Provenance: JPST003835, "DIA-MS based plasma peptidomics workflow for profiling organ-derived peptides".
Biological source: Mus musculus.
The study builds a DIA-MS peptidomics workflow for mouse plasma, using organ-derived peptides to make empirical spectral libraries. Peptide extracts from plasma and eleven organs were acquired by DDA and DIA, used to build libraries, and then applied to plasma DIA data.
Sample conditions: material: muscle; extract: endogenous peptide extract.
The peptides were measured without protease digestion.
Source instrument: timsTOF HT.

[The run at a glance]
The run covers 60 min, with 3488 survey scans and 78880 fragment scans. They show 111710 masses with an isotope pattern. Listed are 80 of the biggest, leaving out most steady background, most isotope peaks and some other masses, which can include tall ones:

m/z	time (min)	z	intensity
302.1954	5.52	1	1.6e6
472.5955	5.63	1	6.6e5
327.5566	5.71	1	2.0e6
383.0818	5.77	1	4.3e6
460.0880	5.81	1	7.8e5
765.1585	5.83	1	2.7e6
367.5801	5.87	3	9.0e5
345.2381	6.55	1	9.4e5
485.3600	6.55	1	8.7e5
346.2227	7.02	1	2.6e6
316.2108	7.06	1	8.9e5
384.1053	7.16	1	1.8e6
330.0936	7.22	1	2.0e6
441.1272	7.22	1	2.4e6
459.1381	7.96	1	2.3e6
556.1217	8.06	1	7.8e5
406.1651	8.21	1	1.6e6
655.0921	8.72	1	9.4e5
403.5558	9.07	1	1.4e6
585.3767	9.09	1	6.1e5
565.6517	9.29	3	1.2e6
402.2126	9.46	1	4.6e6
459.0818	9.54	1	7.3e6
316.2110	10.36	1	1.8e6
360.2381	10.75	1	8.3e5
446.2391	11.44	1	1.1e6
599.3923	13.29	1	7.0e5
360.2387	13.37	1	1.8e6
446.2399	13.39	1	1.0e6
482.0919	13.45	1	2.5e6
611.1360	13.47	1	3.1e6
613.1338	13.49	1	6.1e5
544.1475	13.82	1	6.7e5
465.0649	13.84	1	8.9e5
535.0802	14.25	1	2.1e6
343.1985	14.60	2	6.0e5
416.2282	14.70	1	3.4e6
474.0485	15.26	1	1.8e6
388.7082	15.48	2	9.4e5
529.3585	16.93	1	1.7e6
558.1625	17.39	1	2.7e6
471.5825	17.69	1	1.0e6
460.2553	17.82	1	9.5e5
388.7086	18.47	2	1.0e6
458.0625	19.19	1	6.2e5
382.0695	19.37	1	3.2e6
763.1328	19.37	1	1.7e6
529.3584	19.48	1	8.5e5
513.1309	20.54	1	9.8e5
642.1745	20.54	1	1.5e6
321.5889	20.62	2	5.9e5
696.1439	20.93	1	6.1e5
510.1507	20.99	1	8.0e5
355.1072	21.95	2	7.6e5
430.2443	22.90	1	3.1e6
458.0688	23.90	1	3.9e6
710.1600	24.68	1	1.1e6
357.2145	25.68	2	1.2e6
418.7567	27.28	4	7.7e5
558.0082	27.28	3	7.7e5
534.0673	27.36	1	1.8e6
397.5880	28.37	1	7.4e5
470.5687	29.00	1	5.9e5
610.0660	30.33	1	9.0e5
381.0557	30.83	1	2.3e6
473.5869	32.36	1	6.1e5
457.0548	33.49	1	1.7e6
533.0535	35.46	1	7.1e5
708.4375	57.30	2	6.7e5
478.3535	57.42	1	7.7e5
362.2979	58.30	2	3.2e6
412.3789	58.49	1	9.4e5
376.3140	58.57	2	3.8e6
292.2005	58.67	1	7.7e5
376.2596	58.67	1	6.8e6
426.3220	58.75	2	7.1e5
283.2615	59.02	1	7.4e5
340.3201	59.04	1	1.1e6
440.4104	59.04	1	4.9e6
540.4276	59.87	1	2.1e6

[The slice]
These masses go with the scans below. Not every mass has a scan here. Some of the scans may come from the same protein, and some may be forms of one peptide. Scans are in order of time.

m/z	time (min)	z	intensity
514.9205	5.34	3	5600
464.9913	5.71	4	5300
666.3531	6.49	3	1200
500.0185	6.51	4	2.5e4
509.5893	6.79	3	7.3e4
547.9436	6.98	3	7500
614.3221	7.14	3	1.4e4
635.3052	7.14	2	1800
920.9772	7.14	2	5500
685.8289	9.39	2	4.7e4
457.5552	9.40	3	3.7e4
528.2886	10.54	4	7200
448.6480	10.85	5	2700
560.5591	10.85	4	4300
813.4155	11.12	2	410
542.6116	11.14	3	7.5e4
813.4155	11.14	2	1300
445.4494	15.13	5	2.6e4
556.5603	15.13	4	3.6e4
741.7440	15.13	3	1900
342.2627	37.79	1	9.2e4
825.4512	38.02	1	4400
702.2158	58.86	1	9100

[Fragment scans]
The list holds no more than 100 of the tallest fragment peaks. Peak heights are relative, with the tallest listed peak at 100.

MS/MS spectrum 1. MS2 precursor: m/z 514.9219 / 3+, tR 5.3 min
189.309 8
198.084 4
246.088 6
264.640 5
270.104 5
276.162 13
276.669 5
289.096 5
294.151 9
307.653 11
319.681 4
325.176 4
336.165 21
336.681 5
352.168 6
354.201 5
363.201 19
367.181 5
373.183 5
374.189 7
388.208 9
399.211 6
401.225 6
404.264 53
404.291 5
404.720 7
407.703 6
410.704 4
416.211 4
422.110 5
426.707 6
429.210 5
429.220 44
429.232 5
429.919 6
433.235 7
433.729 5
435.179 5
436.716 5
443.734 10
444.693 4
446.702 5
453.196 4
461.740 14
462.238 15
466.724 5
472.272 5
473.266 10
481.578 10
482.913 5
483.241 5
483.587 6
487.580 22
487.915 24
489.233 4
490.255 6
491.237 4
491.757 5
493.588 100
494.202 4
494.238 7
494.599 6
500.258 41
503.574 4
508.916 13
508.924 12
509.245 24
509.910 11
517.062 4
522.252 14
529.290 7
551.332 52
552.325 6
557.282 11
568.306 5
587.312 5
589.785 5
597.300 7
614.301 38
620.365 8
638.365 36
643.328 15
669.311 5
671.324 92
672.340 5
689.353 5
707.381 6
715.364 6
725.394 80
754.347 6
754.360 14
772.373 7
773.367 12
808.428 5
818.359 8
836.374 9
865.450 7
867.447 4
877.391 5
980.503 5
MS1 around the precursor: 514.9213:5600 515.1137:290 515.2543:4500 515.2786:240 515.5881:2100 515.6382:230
Peak labels: 276.162 y2 +TR, 404.264 y3 +K, 551.332 y4 +F, 638.365 y5 +S, 319.681 y5^2, 725.394 y6 +S, 363.201 y6^2, 436.716 y7^2 +M[Oxidation], 522.252 y10^2 +GGG, 429.220 b4, 500.258 b5 +A, 557.282 b6 +G, 614.301 b7 +G, 307.653 b7^2, 671.324 b8 +G, 336.165 b8^2, 818.359 b9 +M[Oxidation], 453.196 b10^2 +S, 707.381 y6-H2O, 354.201 y6-H2O^2, 808.428 y7-CH4SO, 404.720 y7-CH4SO^2, 865.450 y8-CH4SO, 490.255 y10-CH4SO^2, 483.241 b5-NH3, 754.360 b9-CH4SO, 444.693 b10-NH3^2, 401.225 a4, 643.328 a8, 493.588 p-CH4SO^3, 508.916 p-H2O^3, 509.245 p-NH3^3
Top candidate: RGSQAGGGM[Oxidation]SSFKTR 99%
Protein: Seminal vesicle secretory protein 5 (Svs5, P30933)

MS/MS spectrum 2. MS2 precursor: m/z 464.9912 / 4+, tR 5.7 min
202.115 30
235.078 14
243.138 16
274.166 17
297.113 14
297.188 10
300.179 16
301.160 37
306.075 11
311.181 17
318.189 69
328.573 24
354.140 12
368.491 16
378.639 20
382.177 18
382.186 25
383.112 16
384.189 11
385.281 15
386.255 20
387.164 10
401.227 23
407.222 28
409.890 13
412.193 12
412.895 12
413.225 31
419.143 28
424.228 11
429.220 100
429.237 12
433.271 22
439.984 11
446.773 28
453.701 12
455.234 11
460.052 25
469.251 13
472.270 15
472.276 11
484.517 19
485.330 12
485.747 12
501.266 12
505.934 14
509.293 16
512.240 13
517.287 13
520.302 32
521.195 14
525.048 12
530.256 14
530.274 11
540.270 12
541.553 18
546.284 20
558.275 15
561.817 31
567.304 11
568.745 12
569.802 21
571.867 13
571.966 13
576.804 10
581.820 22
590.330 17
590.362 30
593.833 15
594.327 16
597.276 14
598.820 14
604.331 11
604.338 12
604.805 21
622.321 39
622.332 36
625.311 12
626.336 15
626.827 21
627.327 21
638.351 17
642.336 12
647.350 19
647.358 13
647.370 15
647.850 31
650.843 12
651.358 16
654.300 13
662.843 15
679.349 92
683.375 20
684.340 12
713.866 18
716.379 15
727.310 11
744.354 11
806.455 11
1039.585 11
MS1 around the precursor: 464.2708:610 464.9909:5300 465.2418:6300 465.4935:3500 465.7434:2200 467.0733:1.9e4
Relative to scan 1, the neutral mass is about 314.19 Da heavier. Recurring here: scan 1's b4. Shifted by that mass, divided by the ion's charge: scan 1's y2 to 590.362 (y5 here), y6 to 1039.585 (y9 here), y6^2 to 520.302 (y9^2 here), y10^2 to 679.349 (y13^2 here).
Peak labels: 590.362 y5, 433.271 y7^2 +FK, 318.189 y8^3 +S, 1039.585 y9 +S, 520.302 y9^2, 622.332 y11^2 +GM[Oxidation], 650.843 y12^2 +G, 679.349 y13^2 +G, 301.160 b3 +RGS, 429.220 b4 +Q, 590.330 y11-CH4SO^2, 642.336 y12-NH3^2, 647.350 y13-CH4SO^2, 412.193 b4-NH3, 597.276 b7-NH3, 654.300 b8-NH3, 401.227 a4
Top candidate: RGSQAGGGM[Oxidation]SSFKTRVKS 99%
Protein: Seminal vesicle secretory protein 5 (Svs5, P30933)

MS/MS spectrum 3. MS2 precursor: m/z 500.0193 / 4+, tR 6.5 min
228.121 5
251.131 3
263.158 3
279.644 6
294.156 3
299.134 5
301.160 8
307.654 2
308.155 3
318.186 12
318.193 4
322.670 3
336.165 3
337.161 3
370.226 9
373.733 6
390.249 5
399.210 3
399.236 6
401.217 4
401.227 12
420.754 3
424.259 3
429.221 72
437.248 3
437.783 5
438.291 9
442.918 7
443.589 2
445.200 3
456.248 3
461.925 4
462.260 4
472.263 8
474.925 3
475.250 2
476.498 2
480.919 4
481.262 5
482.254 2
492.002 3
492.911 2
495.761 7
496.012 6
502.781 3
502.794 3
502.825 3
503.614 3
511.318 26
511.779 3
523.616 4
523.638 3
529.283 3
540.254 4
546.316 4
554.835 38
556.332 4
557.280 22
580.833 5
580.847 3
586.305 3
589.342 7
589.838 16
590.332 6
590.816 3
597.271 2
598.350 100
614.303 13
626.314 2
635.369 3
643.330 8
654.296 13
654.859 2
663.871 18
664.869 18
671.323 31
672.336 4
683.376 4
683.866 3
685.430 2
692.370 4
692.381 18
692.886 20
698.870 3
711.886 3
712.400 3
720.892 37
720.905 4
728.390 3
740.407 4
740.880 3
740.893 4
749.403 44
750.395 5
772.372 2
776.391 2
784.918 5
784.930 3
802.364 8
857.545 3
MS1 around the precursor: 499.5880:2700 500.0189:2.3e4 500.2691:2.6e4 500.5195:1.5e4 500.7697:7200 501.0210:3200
Against scan 2, the neutral mass is about 140.11 Da heavier. The peaks in common include scan 2's b3 and b4. Moved by the same mass, divided by the ion's charge: that scan's y11^2 to 692.381 (y12^2 here), y12^2 to 720.892 (y13^2 here), y13^2 to 749.403 (y14^2 here).
Peak labels: 390.249 y3 +KSR, 373.733 y6^2 +TRV, 437.783 y7^2 +K, 511.318 y8^2 +F, 554.835 y9^2 +S, 370.226 y9^3, 598.350 y10^2 +S, 399.236 y10^3, 663.871 y11^2 +M, 442.918 y11^3, 692.381 y12^2 +G, 461.925 y12^3, 720.892 y13^2 +G, 749.403 y14^2 +G, 784.918 y15^2 +A, 523.616 y15^3, 301.160 b3 +RGS, 429.221 b4 +Q, 557.280 b6 +AG, 614.303 b7 +G, 307.654 b7^2, 671.323 b8 +G, 336.165 b8^2, 802.364 b9 +M, 445.200 b10^2 +S, 546.316 y9-NH3^2, 589.342 y10-H2O^2, 589.838 y10-NH3^2, 654.859 y11-H2O^2, 683.376 y12-H2O^2, 683.866 y12-NH3^2, 711.886 y13-H2O^2, 740.893 y14-NH3^2, 540.254 b6-NH3, 597.271 b7-NH3, 654.296 b8-NH3, 401.227 a4, 529.283 a6, 586.305 a7, 643.330 a8, 495.761 p-NH3^4, 462.260 y12^3 M+1, 496.012 p-NH3^4 M+1, 692.886 y12^2 M+1
Top candidate: RGSQAGGGMSSFKTRVKSR 99%
Protein: Seminal vesicle secretory protein 5 (Svs5, P30933)

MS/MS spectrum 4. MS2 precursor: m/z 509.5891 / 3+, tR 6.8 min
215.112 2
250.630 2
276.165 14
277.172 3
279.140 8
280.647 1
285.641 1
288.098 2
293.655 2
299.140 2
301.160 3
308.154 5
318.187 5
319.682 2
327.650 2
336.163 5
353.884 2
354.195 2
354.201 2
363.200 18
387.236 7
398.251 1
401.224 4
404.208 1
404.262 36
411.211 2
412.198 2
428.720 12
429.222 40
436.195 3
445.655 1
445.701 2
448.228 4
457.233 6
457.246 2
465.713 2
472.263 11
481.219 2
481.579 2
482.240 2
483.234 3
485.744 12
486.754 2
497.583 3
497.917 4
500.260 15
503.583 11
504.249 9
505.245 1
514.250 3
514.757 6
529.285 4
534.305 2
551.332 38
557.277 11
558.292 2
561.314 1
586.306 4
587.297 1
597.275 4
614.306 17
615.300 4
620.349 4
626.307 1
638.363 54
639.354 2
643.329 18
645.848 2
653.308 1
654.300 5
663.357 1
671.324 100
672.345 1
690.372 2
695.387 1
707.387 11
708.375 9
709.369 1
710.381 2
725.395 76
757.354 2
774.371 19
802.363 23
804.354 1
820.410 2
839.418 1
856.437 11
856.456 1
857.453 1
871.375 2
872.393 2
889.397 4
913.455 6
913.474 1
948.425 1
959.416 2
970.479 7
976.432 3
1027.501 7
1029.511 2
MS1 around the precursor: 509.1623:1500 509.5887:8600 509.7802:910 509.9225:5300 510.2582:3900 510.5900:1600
Relative to scan 1, this peptide measures about 16.00 Da lighter. Shared peaks include that scan's b8^2, y2, y3, y4, y5, y5^2, y6 and y6^2. Moved by the same mass, divided by the ion's charge: scan 1's b9 to 802.363, y7^2 to 428.720, y10^2 to 514.250.
Peak labels: 276.165 y2 +TR, 404.262 y3 +K, 551.332 y4 +F, 638.363 y5 +S, 319.682 y5^2, 725.395 y6 +S, 363.200 y6^2, 856.437 y7 +M, 428.720 y7^2, 913.455 y8 +G, 457.233 y8^2, 970.479 y9 +G, 485.744 y9^2, 1027.501 y10 +G, 514.250 y10^2, 301.160 b3 +RGS, 429.222 b4 +Q, 215.112 b4^2, 500.260 b5 +A, 250.630 b5^2, 557.277 b6 +G, 279.140 b6^2, 614.306 b7 +G, 671.324 b8 +G, 336.163 b8^2, 802.363 b9 +M, 889.397 b10 +S, 976.432 b11 +S, 626.307 b13^2 +FK, 387.236 y3-NH3, 534.305 y4-NH3, 620.349 y5-H2O, 707.387 y6-H2O, 708.375 y6-NH3, 354.195 y6-H2O^2, 839.418 y7-NH3, 448.228 y8-H2O^2, 505.245 y10-H2O^2, 411.211 b4-H2O, 412.198 b4-NH3, 482.240 b5-H2O, 483.234 b5-NH3, 597.275 b7-NH3, 299.140 b7-NH3^2, 653.308 b8-H2O, 654.300 b8-NH3, 327.650 b8-NH3^2, 871.375 b10-H2O, 436.195 b10-H2O^2, 959.416 b11-NH3, 401.224 a4, 472.263 a5, 529.285 a6, 586.306 a7, 643.329 a8, 774.371 a9, 503.583 p-H2O^3
Top candidate: RGSQAGGGMSSFKTR 99%
Protein: Seminal vesicle secretory protein 5 (Svs5, P30933)

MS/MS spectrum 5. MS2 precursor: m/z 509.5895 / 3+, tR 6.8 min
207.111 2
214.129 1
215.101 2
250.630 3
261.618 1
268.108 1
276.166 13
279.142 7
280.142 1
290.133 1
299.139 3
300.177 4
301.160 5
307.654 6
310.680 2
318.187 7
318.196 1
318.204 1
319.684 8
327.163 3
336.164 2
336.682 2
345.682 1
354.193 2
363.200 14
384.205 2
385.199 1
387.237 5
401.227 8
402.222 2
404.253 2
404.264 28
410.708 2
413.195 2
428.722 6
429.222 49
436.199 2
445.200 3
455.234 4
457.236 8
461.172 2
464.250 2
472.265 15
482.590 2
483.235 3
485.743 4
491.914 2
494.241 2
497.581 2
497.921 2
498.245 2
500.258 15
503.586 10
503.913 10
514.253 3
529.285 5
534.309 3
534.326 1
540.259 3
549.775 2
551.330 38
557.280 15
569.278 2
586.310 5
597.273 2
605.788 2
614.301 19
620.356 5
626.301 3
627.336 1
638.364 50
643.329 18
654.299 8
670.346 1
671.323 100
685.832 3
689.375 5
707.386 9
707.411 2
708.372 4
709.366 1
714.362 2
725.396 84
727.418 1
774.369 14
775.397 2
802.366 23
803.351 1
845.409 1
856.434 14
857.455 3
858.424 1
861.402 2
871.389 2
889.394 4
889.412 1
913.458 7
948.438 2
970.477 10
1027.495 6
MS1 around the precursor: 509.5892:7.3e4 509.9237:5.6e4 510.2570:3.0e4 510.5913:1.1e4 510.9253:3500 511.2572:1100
Same precursor as scan 4 and at about the same time. Recurring here: that scan's y7, y7^2, y8, y8^2, y9, y9^2, y10 and y10^2.
Peak labels: 276.166 y2 +TR, 404.264 y3 +K, 551.330 y4 +F, 638.364 y5 +S, 319.684 y5^2, 725.396 y6 +S, 363.200 y6^2, 856.434 y7 +M, 428.722 y7^2, 913.458 y8 +G, 457.236 y8^2, 970.477 y9 +G, 485.743 y9^2, 1027.495 y10 +G, 514.253 y10^2, 549.775 y11^2 +A, 685.832 y14^2 +GSQ, 214.129 b2 +RG, 301.160 b3 +S, 429.222 b4 +Q, 500.258 b5 +A, 250.630 b5^2, 557.280 b6 +G, 279.142 b6^2, 614.301 b7 +G, 307.654 b7^2, 671.323 b8 +G, 336.164 b8^2, 802.366 b9 +M, 889.394 b10 +S, 445.200 b10^2, 626.301 b13^2 +SFK, 387.237 y3-NH3, 534.309 y4-NH3, 620.356 y5-H2O, 310.680 y5-H2O^2, 707.386 y6-H2O, 708.372 y6-NH3, 354.193 y6-H2O^2, 483.235 b5-NH3, 540.259 b6-NH3, 597.273 b7-NH3, 299.139 b7-NH3^2, 654.299 b8-NH3, 327.163 b8-H2O^2, 871.389 b10-H2O, 436.199 b10-H2O^2, 401.227 a4, 472.265 a5, 529.285 a6, 586.310 a7, 643.329 a8, 774.369 a9, 861.402 a10, 503.586 p-H2O^3, 503.913 p-NH3^3, 464.250 internal-SFKT
Top candidate: RGSQAGGGMSSFKTR 99%
Protein: Seminal vesicle secretory protein 5 (Svs5, P30933)

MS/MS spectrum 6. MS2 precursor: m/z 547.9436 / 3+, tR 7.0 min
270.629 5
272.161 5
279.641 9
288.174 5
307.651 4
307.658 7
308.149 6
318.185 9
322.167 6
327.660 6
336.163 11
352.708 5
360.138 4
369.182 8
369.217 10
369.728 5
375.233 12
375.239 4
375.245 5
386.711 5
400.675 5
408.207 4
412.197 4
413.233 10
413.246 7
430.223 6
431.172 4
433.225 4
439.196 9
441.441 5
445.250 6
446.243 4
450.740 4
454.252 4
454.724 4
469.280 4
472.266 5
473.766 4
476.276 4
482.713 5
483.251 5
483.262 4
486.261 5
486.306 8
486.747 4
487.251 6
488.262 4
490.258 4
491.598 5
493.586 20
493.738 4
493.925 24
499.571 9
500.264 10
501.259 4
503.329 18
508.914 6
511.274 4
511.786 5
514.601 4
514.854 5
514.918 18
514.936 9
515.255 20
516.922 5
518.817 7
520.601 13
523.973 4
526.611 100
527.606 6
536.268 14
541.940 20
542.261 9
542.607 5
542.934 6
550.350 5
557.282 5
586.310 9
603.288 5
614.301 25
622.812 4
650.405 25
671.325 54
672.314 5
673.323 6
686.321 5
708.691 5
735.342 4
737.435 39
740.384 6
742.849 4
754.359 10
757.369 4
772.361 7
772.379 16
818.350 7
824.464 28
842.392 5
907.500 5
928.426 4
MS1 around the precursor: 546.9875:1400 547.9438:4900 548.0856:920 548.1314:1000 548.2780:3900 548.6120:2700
Against scan 1, this peptide measures about 99.07 Da heavier. Recurring here: that scan's b5, b6, b7, b7^2, b8, b8^2 and b9. Moved by the same mass, divided by the ion's charge: scan 1's y2 to 375.233 (y3 here), y3 to 503.329 (y4 here), y4 to 650.405 (y5 here), y5 to 737.435 (y6 here), y5^2 to 369.217 (y6^2 here).
Peak labels: 375.233 y3 +TRV, 503.329 y4 +K, 650.405 y5 +F, 737.435 y6 +S, 369.217 y6^2, 824.464 y7 +S, 486.261 y8^2 +M[Oxidation], 500.264 b5, 557.282 b6 +G, 614.301 b7 +G, 307.651 b7^2, 671.325 b8 +G, 336.163 b8^2, 818.350 b9 +M[Oxidation], 486.306 y4-NH3, 907.500 y8-CH4SO, 454.252 y8-CH4SO^2, 412.197 b4-NH3, 270.629 b6-NH3^2, 400.675 b9-H2O^2, 928.426 b11-CH4SO, 754.359 b15-NH3^2, 472.266 a5, 586.310 a7, 526.611 p-CH4SO^3, 541.940 p-H2O^3, 542.261 p-NH3^3
Top candidate: RGSQAGGGM[Oxidation]SSFKTRV 99%
Protein: Seminal vesicle secretory protein 5 (Svs5, P30933)

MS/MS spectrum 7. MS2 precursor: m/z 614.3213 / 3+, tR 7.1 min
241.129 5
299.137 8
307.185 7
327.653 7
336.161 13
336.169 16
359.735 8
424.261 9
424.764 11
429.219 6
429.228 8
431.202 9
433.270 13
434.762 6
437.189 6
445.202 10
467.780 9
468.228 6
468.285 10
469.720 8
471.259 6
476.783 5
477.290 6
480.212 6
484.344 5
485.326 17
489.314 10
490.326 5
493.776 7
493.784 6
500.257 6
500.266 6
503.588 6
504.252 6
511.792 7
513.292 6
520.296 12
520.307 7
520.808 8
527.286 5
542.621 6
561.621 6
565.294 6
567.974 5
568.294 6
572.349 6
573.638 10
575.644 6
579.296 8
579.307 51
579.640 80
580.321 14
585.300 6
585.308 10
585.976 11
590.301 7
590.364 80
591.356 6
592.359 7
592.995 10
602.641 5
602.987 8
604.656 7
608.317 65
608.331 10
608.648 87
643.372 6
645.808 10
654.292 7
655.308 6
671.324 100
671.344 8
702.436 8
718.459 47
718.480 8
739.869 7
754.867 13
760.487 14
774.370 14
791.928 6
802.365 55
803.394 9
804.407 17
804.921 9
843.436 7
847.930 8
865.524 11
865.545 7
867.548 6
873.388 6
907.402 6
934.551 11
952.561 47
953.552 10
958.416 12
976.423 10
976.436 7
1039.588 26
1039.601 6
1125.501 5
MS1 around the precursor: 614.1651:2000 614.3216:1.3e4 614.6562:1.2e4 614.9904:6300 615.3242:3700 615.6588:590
Relative to scan 2, the neutral mass is about 15.99 Da lighter. Shared peaks include that scan's b4, y5, y7^2, y9 and y9^2. Shifted by that mass, divided by the ion's charge: that scan's y13^2 to 671.344.
Peak labels: 489.314 y4, 590.364 y5 +T, 718.459 y6 +K, 359.735 y6^2, 865.524 y7 +F, 433.270 y7^2, 952.561 y8 +S, 476.783 y8^2, 1039.588 y9 +S, 520.296 y9^2, 671.344 y13^2, 429.219 b4, 500.257 b5 +A, 671.324 b8 +GGG, 336.161 b8^2, 802.365 b9 +M, 445.202 b10^2 +S, 976.423 b11 +S, 754.867 b15^2, 804.407 b16^2 +V, 572.349 y5-H2O, 424.261 y7-H2O^2, 934.551 y8-H2O, 467.780 y8-H2O^2, 511.792 y9-NH3^2, 299.137 b7-NH3^2, 654.292 b8-NH3, 327.653 b8-NH3^2, 958.416 b11-H2O, 480.212 b11-NH3^2, 774.370 a9, 608.317 p-H2O^3, 608.648 p-NH3^3, 468.285 y8-H2O^2 M+1
Top candidate: RGSQAGGGMSSFKTRVKS 99%
Protein: Seminal vesicle secretory protein 5 (Svs5, P30933)

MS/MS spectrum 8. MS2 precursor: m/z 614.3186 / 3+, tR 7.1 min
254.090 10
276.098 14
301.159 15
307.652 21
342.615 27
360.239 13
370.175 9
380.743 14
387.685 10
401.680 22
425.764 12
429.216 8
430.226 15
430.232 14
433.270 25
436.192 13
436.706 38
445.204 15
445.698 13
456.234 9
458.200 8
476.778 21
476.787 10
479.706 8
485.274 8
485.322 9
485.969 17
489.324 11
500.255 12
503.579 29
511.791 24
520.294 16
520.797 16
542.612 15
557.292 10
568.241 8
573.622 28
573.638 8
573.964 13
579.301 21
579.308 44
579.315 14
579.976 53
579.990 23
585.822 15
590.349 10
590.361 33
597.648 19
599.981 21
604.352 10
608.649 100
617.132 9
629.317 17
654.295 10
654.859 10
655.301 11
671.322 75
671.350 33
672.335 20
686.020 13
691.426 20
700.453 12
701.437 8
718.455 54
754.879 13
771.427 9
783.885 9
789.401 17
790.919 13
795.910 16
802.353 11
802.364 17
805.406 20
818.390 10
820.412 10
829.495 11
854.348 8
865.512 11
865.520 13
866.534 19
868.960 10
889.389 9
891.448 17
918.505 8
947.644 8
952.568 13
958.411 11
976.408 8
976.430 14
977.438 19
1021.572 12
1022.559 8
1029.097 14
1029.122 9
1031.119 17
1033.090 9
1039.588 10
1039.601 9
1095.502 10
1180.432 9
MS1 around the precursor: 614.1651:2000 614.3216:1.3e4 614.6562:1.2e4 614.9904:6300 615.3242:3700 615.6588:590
The same precursor as scan 7 and at about the same time. Shared peaks include scan 7's y6, y7, y7^2, y8, y8^2, y9, y9^2 and y13^2.
Peak labels: 489.324 y4, 590.361 y5 +T, 718.455 y6 +K, 865.520 y7 +F, 433.270 y7^2, 952.568 y8 +S, 476.778 y8^2, 1039.588 y9 +S, 520.294 y9^2, 585.822 y10^2 +M, 671.350 y13^2 +GGG, 301.159 b3 +RGS, 429.216 b4 +Q, 500.255 b5 +A, 307.652 b7^2 +GG, 671.322 b8 +G, 802.364 b9 +M, 401.680 b9^2, 889.389 b10 +S, 445.204 b10^2, 976.430 b11 +S, 754.879 b15^2, 700.453 y6-H2O, 701.437 y6-NH3, 1021.572 y9-H2O, 1022.559 y9-NH3, 511.791 y9-NH3^2, 805.406 y16-H2O^2, 654.295 b8-NH3, 436.192 b10-H2O^2, 958.411 b11-H2O, 479.706 b11-H2O^2, 795.910 b16-NH3^2, 608.649 p-NH3^3, 485.322 internal-KTRV, 520.797 y9^2 M+1
Top candidate: RGSQAGGGMSSFKTRVKS 99%
Protein: Seminal vesicle secretory protein 5 (Svs5, P30933)

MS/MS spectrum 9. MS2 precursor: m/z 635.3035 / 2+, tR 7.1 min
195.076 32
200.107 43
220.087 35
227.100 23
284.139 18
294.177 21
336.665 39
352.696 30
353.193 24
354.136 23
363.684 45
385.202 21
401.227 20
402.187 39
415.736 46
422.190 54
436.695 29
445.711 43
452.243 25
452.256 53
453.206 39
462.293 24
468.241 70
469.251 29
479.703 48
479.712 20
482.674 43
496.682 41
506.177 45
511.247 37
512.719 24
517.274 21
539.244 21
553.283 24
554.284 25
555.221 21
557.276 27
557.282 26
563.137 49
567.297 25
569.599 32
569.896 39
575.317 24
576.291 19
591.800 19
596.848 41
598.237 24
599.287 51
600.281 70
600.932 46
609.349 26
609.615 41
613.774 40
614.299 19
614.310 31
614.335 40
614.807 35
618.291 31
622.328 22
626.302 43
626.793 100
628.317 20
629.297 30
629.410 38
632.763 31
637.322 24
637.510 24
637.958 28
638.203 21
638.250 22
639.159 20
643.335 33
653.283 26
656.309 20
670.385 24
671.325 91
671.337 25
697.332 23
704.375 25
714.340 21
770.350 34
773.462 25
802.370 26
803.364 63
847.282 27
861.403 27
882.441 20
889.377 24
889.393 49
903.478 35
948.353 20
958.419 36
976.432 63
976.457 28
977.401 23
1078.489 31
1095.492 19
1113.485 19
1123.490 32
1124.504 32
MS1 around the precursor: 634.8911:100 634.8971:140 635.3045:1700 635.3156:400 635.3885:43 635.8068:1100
Compared with scan 4, the neutral mass is about 257.15 Da lighter. Recurring here: that scan's b6, b7, b8, b9, b10 and b11. Shifted by that mass: that scan's y4 to 294.177 (y2 here), y6 to 468.241 (y4 here), y7 to 599.287 (y5 here), y8 to 656.309 (y6 here), y10 to 770.350 (y8 here).
Peak labels: 294.177 y2 +FK, 468.241 y4 +SS, 599.287 y5 +M, 656.309 y6 +G, 770.350 y8 +GG, 1113.485 y12, 557.282 b6, 614.299 b7 +G, 671.325 b8 +G, 802.370 b9 +M, 889.393 b10 +S, 976.432 b11 +S, 1123.490 b12 +F, 1095.492 y12-H2O, 284.139 b3-NH3, 436.695 b10-NH3^2, 958.419 b11-H2O, 479.712 b11-H2O^2, 861.403 a10, 626.302 p-H2O^2, 626.793 p-NH3^2
Top candidate: RGSQAGGGMSSFK 99%
Protein: Seminal vesicle secretory protein 5 (Svs5, P30933)

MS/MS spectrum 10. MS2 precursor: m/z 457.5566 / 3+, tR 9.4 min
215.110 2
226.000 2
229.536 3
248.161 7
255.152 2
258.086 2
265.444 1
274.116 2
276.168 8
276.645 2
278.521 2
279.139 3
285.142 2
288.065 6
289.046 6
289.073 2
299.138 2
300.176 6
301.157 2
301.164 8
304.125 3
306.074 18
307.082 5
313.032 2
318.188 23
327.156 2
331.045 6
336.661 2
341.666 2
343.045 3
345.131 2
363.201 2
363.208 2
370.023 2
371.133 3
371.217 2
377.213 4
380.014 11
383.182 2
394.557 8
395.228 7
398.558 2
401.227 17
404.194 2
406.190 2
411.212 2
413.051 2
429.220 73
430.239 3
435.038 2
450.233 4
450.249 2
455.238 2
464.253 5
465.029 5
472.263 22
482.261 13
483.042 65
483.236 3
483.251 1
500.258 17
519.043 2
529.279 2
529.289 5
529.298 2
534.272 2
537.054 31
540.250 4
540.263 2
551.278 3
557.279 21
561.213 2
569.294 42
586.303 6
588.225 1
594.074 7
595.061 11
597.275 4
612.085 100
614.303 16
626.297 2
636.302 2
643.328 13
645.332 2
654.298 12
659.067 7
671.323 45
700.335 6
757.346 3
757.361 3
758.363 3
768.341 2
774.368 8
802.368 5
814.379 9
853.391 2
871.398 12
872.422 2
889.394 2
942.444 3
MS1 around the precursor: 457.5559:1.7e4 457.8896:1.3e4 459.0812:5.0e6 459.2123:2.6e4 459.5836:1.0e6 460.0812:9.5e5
Compared with scan 9, the neutral mass is about 101.06 Da heavier. Recurring here: scan 9's b6, b7, b8, b9 and b10. Moved by the same mass: that scan's y2 to 395.228 (y3 here), y4 to 569.294 (y5 here), y5 to 700.335 (y6 here), y6 to 757.361 (y7 here), y8 to 871.398 (y9 here).
Peak labels: 248.161 y2 +KT, 395.228 y3 +F, 482.261 y4 +S, 569.294 y5 +S, 700.335 y6 +M, 757.361 y7 +G, 814.379 y8 +G, 871.398 y9 +G, 942.444 y10 +A, 301.164 b3 +RGS, 429.220 b4 +Q, 500.258 b5 +A, 557.279 b6 +G, 279.139 b6^2, 614.303 b7 +G, 671.323 b8 +G, 802.368 b9 +M, 889.394 b10 +S, 626.297 b13^2 +SFK, 377.213 y3-H2O, 464.253 y4-H2O, 551.278 y5-H2O, 341.666 y6-H2O^2, 853.391 y9-H2O, 411.212 b4-H2O, 483.236 b5-NH3, 540.250 b6-NH3, 597.275 b7-NH3, 299.138 b7-NH3^2, 654.298 b8-NH3, 327.156 b8-H2O^2, 401.227 a4, 472.263 a5, 586.303 a7, 643.328 a8, 774.368 a9, 363.201 internal-SFK, 450.233 internal-SSFK
Top candidate: RGSQAGGGMSSFKT 99%
Protein: Seminal vesicle secretory protein 5 (Svs5, P30933)

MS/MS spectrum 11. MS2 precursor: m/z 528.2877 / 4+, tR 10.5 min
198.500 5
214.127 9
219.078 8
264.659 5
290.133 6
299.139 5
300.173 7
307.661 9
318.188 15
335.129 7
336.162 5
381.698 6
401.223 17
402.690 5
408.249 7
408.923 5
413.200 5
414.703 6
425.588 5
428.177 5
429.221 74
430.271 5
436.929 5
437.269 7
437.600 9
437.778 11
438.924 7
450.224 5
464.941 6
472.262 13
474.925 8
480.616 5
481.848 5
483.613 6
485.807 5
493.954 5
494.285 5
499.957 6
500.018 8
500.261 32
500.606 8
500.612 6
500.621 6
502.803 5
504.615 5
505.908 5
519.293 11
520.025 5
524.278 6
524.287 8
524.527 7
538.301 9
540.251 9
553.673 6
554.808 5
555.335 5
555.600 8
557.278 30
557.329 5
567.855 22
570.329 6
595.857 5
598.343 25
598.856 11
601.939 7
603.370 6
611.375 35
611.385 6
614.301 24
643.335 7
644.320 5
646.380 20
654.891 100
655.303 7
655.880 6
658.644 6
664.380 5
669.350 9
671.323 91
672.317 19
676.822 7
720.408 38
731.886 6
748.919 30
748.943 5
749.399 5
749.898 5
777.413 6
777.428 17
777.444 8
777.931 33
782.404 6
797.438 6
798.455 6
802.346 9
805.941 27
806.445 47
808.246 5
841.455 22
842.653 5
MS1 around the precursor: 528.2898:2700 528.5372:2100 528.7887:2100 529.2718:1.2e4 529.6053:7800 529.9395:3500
Against scan 3, this peptide measures about 113.07 Da heavier. Recurring here: scan 3's b4, b6, b7, b8 and b8^2. Shifted by that mass, divided by the ion's charge: that scan's y6^2 to 430.271 (y7^2 here), y8^2 to 567.855 (y9^2 here), y9^2 to 611.375 (y10^2 here), y10^2 to 654.891 (y11^2 here), y10^3 to 436.929 (y11^3 here).
Peak labels: 430.271 y7^2, 567.855 y9^2 +FK, 611.375 y10^2 +S, 654.891 y11^2 +S, 436.929 y11^3, 720.408 y12^2 +M, 480.616 y12^3, 748.919 y13^2 +G, 777.428 y14^2 +G, 805.941 y15^2 +G, 841.455 y16^2 +A, 214.127 b2 +RG, 429.221 b4 +SQ, 500.261 b5 +A, 557.278 b6 +G, 614.301 b7 +G, 671.323 b8 +G, 336.162 b8^2, 676.822 b14^2, 485.807 y8-NH3^2, 646.380 y11-NH3^2, 797.438 y15-NH3^2, 540.251 b6-NH3, 299.139 b7-NH3^2, 401.223 a4, 472.262 a5, 219.078 internal-MS, 806.445 y15^2 M+1
Top candidate: RGSQAGGGMSSFKTRVKSRI 99%
Protein: Seminal vesicle secretory protein 5 (Svs5, P30933)

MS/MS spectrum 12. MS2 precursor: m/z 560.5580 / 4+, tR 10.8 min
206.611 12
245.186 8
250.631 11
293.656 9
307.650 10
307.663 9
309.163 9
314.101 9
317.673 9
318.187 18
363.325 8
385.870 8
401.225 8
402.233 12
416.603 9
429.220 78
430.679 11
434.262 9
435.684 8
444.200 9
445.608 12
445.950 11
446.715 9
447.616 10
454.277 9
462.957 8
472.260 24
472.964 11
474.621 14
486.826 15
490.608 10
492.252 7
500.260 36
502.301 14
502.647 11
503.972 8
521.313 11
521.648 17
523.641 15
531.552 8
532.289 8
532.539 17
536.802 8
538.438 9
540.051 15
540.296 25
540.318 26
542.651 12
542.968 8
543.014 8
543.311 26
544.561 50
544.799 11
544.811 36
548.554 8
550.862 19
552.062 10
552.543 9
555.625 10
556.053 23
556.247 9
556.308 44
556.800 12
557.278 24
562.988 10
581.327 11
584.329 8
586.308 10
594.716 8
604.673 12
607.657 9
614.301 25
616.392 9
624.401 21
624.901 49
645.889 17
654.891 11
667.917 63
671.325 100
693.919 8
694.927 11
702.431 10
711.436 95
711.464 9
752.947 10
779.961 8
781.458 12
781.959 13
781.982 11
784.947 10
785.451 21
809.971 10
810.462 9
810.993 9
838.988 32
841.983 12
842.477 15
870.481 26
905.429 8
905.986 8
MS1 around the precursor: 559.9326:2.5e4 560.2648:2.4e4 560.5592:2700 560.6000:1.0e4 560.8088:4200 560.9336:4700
Against scan 2, the neutral mass is about 382.27 Da heavier. Shared peaks include scan 2's b4. Moved by the same mass, divided by the ion's charge: that scan's y7^2 to 624.401 (y10^2 here), y8^3 to 445.608 (y11^3 here), y9^2 to 711.436 (y12^2 here), y12^2 to 841.983 (y15^2 here), y13^2 to 870.481 (y16^2 here).
Peak labels: 245.186 y2 +IL, 486.826 y8^2, 550.862 y9^2 +K, 624.401 y10^2 +F, 416.603 y10^3, 667.917 y11^2 +S, 445.608 y11^3, 711.436 y12^2 +S, 474.621 y12^3, 784.947 y13^2 +M[Oxidation], 523.641 y13^3, 542.651 y14^3 +G, 841.983 y15^2 +G, 870.481 y16^2 +G, 905.986 y17^2 +A, 429.220 b4, 500.260 b5 +A, 250.631 b5^2, 557.278 b6 +G, 614.301 b7 +G, 307.650 b7^2, 671.325 b8 +G, 702.431 y12-H2O^2, 752.947 y13-CH4SO^2, 809.971 y15-CH4SO^2, 444.200 b10-H2O^2, 401.225 a4, 472.260 a5, 586.308 a7, 544.561 p-CH4SO^4, 556.053 p-H2O^4, 556.308 p-NH3^4, 544.811 p-CH4SO^4 M+1, 842.477 y15^2 M+1
Top candidate: RGSQAGGGM[Oxidation]SSFKTRVKSRIL 99%
Protein: Seminal vesicle secretory protein 5 (Svs5, P30933)

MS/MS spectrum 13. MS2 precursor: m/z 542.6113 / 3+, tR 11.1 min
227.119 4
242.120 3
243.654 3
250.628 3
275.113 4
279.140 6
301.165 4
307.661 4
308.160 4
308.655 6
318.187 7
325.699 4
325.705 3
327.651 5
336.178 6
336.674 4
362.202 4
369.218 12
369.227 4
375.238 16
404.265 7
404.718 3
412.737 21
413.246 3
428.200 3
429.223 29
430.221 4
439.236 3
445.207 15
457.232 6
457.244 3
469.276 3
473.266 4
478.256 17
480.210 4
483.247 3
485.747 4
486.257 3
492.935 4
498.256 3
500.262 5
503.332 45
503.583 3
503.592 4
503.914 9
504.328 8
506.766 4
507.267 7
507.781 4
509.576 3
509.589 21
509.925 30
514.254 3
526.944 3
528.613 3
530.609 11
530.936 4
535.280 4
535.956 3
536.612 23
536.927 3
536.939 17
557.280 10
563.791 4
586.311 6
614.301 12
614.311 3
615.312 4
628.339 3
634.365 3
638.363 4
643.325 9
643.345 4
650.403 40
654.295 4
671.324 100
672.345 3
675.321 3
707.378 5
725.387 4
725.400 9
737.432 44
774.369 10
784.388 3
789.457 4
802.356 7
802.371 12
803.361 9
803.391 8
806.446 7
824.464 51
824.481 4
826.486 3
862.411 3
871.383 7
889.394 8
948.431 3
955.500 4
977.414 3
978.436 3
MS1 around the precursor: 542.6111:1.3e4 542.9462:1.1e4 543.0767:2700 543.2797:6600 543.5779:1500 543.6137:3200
Relative to scan 6, the neutral mass is about 16.00 Da lighter. The peaks in common include scan 6's b7, b8, y3, y4, y5, y6, y6^2 and y7. Moved by the same mass, divided by the ion's charge: scan 6's b9 to 802.356, y8^2 to 478.256.
Peak labels: 375.238 y3 +TRV, 503.332 y4 +K, 650.403 y5 +F, 325.705 y5^2, 737.432 y6 +S, 369.218 y6^2, 824.464 y7 +S, 412.737 y7^2, 955.500 y8 +M, 478.256 y8^2, 506.766 y9^2 +G, 535.280 y10^2 +G, 563.791 y11^2 +G, 301.165 b3 +RGS, 429.223 b4 +Q, 500.262 b5 +A, 250.628 b5^2, 557.280 b6 +G, 279.140 b6^2, 614.301 b7 +G, 671.324 b8 +G, 802.356 b9 +M, 889.394 b10 +S, 445.207 b10^2, 243.654 y4-NH3^2, 806.446 y7-H2O, 498.256 y9-NH3^2, 242.120 b5-NH3^2, 654.295 b8-NH3, 327.651 b8-NH3^2, 871.383 b10-H2O, 480.210 b11-NH3^2, 586.311 a7, 643.325 a8, 774.369 a9, 536.612 p-H2O^3, 536.939 p-NH3^3
Top candidate: RGSQAGGGMSSFKTRV 99%
Protein: Seminal vesicle secretory protein 5 (Svs5, P30933)

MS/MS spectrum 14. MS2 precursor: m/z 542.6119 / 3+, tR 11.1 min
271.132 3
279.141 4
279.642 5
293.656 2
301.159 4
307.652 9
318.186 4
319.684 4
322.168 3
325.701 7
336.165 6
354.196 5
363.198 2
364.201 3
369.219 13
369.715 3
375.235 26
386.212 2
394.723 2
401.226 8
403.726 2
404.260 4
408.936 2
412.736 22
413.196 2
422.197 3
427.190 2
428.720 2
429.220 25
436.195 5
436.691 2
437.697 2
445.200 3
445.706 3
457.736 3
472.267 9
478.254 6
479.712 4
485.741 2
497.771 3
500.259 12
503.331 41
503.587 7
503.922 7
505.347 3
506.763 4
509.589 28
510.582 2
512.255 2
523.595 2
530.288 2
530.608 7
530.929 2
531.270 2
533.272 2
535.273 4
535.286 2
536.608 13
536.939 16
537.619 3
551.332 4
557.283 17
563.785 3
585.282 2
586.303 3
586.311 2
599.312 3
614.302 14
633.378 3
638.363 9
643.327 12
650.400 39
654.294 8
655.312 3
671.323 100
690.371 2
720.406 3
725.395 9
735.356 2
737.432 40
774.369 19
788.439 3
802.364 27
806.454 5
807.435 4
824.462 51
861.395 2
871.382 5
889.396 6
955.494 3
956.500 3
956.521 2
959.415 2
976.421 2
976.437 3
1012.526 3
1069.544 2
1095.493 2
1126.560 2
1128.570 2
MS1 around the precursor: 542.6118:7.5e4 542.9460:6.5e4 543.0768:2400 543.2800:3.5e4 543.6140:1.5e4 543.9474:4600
Same precursor as scan 13 and at about the same time. The peaks in common include that scan's y6^2, y7, y7^2, y8, y8^2, y9^2, y10^2 and y11^2.
Peak labels: 375.235 y3 +TRV, 503.331 y4 +K, 650.400 y5 +F, 325.701 y5^2, 737.432 y6 +S, 369.219 y6^2, 824.462 y7 +S, 412.736 y7^2, 955.494 y8 +M, 478.254 y8^2, 1012.526 y9 +G, 506.763 y9^2, 1069.544 y10 +G, 535.273 y10^2, 1126.560 y11 +G, 563.785 y11^2, 599.312 y12^2 +A, 735.356 y15^2 +GSQ, 301.159 b3 +RGS, 429.220 b4 +Q, 500.259 b5 +A, 557.283 b6 +G, 279.141 b6^2, 614.302 b7 +G, 307.652 b7^2, 671.323 b8 +G, 336.165 b8^2, 802.364 b9 +M, 889.396 b10 +S, 445.200 b10^2, 976.421 b11 +S, 633.378 y5-NH3, 720.406 y6-NH3, 806.454 y7-H2O, 807.435 y7-NH3, 403.726 y7-H2O^2, 654.294 b8-NH3, 871.382 b10-H2O, 436.195 b10-H2O^2, 436.691 b10-NH3^2, 959.415 b11-NH3, 479.712 b11-H2O^2, 401.226 a4, 586.303 a7, 643.327 a8, 774.369 a9, 861.395 a10, 536.608 p-H2O^3, 536.939 p-NH3^3, 445.706 b10^2 M+1, 956.500 y8 M+1
Top candidate: RGSQAGGGMSSFKTRV 99%
Protein: Seminal vesicle secretory protein 5 (Svs5, P30933)

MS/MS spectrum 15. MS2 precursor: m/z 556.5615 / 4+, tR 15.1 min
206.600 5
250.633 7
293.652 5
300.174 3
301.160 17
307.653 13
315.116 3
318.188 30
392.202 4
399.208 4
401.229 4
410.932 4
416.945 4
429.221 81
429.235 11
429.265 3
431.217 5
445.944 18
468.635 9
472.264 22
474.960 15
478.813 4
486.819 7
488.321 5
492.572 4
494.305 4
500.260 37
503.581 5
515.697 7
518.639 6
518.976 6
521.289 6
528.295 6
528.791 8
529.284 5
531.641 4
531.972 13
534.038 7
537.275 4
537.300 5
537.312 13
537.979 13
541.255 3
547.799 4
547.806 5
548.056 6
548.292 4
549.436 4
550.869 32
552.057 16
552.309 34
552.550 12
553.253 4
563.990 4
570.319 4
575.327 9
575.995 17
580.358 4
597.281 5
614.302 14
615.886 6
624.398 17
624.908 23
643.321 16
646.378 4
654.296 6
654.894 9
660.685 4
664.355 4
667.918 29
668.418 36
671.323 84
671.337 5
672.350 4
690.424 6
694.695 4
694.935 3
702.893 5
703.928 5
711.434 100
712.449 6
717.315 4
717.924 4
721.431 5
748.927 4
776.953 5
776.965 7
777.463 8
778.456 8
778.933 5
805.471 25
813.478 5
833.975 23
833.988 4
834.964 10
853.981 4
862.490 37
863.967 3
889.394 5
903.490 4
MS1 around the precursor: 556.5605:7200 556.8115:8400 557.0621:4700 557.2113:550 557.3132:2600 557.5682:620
Relative to scan 12, this peptide measures about 15.99 Da lighter. Shared peaks include that scan's b7, b7^2, b8, y8^2, y9^2, y10^2, y11^2 and y12^2. Shifted by that mass, divided by the ion's charge: that scan's y13^2 to 776.953, y14^3 to 537.312, y15^2 to 833.975, y16^2 to 862.490.
Peak labels: 488.321 y4, 486.819 y8^2, 550.869 y9^2 +K, 624.398 y10^2 +F, 667.918 y11^2 +S, 711.434 y12^2 +S, 776.953 y13^2 +M, 805.471 y14^2 +G, 537.312 y14^3, 833.975 y15^2 +G, 862.490 y16^2 +G, 575.327 y16^3, 301.160 b3 +RGS, 429.221 b4 +Q, 500.260 b5 +A, 250.633 b5^2, 614.302 b7 +GG, 307.653 b7^2, 671.323 b8 +G, 889.394 b10 +MS, 503.581 b15^3, 615.886 y10-NH3^2, 853.981 y16-NH3^2, 206.600 b4-NH3^2, 597.281 b7-NH3, 654.296 b8-NH3, 553.253 b12-H2O^2, 401.229 a4, 472.264 a5, 552.057 p-H2O^4, 552.309 p-NH3^4, 668.418 y11^2 M+1
Top candidate: RGSQAGGGMSSFKTRVKSRIL 99%
Protein: Seminal vesicle secretory protein 5 (Svs5, P30933)

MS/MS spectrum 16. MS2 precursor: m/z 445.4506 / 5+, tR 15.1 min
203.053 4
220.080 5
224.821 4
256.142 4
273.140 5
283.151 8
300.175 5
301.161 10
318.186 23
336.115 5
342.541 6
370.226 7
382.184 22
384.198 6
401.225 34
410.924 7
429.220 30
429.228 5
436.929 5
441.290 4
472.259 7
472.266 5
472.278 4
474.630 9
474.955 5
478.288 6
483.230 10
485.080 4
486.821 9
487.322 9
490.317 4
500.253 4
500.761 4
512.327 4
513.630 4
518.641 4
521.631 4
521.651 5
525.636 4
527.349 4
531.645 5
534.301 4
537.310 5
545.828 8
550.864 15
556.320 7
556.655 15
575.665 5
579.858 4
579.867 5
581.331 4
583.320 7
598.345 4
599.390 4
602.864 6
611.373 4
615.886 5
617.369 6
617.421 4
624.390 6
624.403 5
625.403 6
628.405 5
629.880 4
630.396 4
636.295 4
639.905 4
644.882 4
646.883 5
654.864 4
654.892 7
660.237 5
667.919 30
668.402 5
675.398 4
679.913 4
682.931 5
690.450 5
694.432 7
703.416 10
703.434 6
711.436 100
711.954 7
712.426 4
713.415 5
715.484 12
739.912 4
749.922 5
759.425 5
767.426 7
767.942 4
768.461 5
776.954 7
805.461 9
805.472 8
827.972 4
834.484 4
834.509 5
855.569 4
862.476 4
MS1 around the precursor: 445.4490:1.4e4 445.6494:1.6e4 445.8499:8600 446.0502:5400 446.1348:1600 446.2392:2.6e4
The same neutral mass as scan 15, at another charge and at about the same time. Shared peaks include that scan's y9^2, y10^2, y11^2, y12^2, y13^2, y14^2, y14^3 and y16^2.
Peak labels: 715.484 y6, 486.821 y8^2 +TR, 550.864 y9^2 +K, 624.403 y10^2 +F, 667.919 y11^2 +S, 711.436 y12^2 +S, 474.630 y12^3, 776.954 y13^2 +M, 805.461 y14^2 +G, 537.310 y14^3, 556.320 y15^3 +G, 862.476 y16^2 +G, 301.161 b3 +RGS, 429.220 b4 +Q, 500.253 b5 +A, 599.390 y5-NH3, 615.886 y10-NH3^2, 767.942 y13-H2O^2, 283.151 b3-H2O, 483.230 b5-NH3, 401.225 a4, 472.266 a5, 487.322 y8^2 M+1
Top candidate: RGSQAGGGMSSFKTRVKSRIL 99%
Protein: Seminal vesicle secretory protein 5 (Svs5, P30933)

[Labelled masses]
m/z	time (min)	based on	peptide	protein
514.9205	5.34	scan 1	RGSQAGGGM[Oxidation]SSFKTR	Svs5
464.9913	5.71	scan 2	RGSQAGGGM[Oxidation]SSFKTRVKS	Svs5
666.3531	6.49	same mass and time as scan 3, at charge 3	RGSQAGGGMSSFKTRVKSR	Svs5
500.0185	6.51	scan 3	RGSQAGGGMSSFKTRVKSR	Svs5
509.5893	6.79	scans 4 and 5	RGSQAGGGMSSFKTR	Svs5
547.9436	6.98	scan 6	RGSQAGGGM[Oxidation]SSFKTRV	Svs5
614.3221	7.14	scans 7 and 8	RGSQAGGGMSSFKTRVKS	Svs5
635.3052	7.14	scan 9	RGSQAGGGMSSFK	Svs5
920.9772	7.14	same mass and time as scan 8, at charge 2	RGSQAGGGMSSFKTRVKS	Svs5
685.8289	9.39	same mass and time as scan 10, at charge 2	RGSQAGGGMSSFKT	Svs5
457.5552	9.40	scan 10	RGSQAGGGMSSFKT	Svs5
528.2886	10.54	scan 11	RGSQAGGGMSSFKTRVKSRI	Svs5
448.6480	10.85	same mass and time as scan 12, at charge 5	RGSQAGGGM[Oxidation]SSFKTRVKSRIL	Svs5
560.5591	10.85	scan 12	RGSQAGGGM[Oxidation]SSFKTRVKSRIL	Svs5
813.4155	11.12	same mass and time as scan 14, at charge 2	RGSQAGGGMSSFKTRV	Svs5
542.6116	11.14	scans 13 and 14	RGSQAGGGMSSFKTRV	Svs5
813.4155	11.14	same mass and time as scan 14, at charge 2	RGSQAGGGMSSFKTRV	Svs5
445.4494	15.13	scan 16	RGSQAGGGMSSFKTRVKSRIL	Svs5
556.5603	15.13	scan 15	RGSQAGGGMSSFKTRVKSRIL	Svs5
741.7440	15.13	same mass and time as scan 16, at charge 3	RGSQAGGGMSSFKTRVKSRIL	Svs5
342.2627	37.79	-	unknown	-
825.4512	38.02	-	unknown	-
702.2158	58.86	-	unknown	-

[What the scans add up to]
- Scans 1, 2, 3, 4, 5, 6, 7, 8, 9, 10, 11, 12, 13, 14, 15 and 16: 8 peptides of Seminal vesicle secretory protein 5 (Svs5, P30933). These scans cover residues 101-121 of its 122 residues.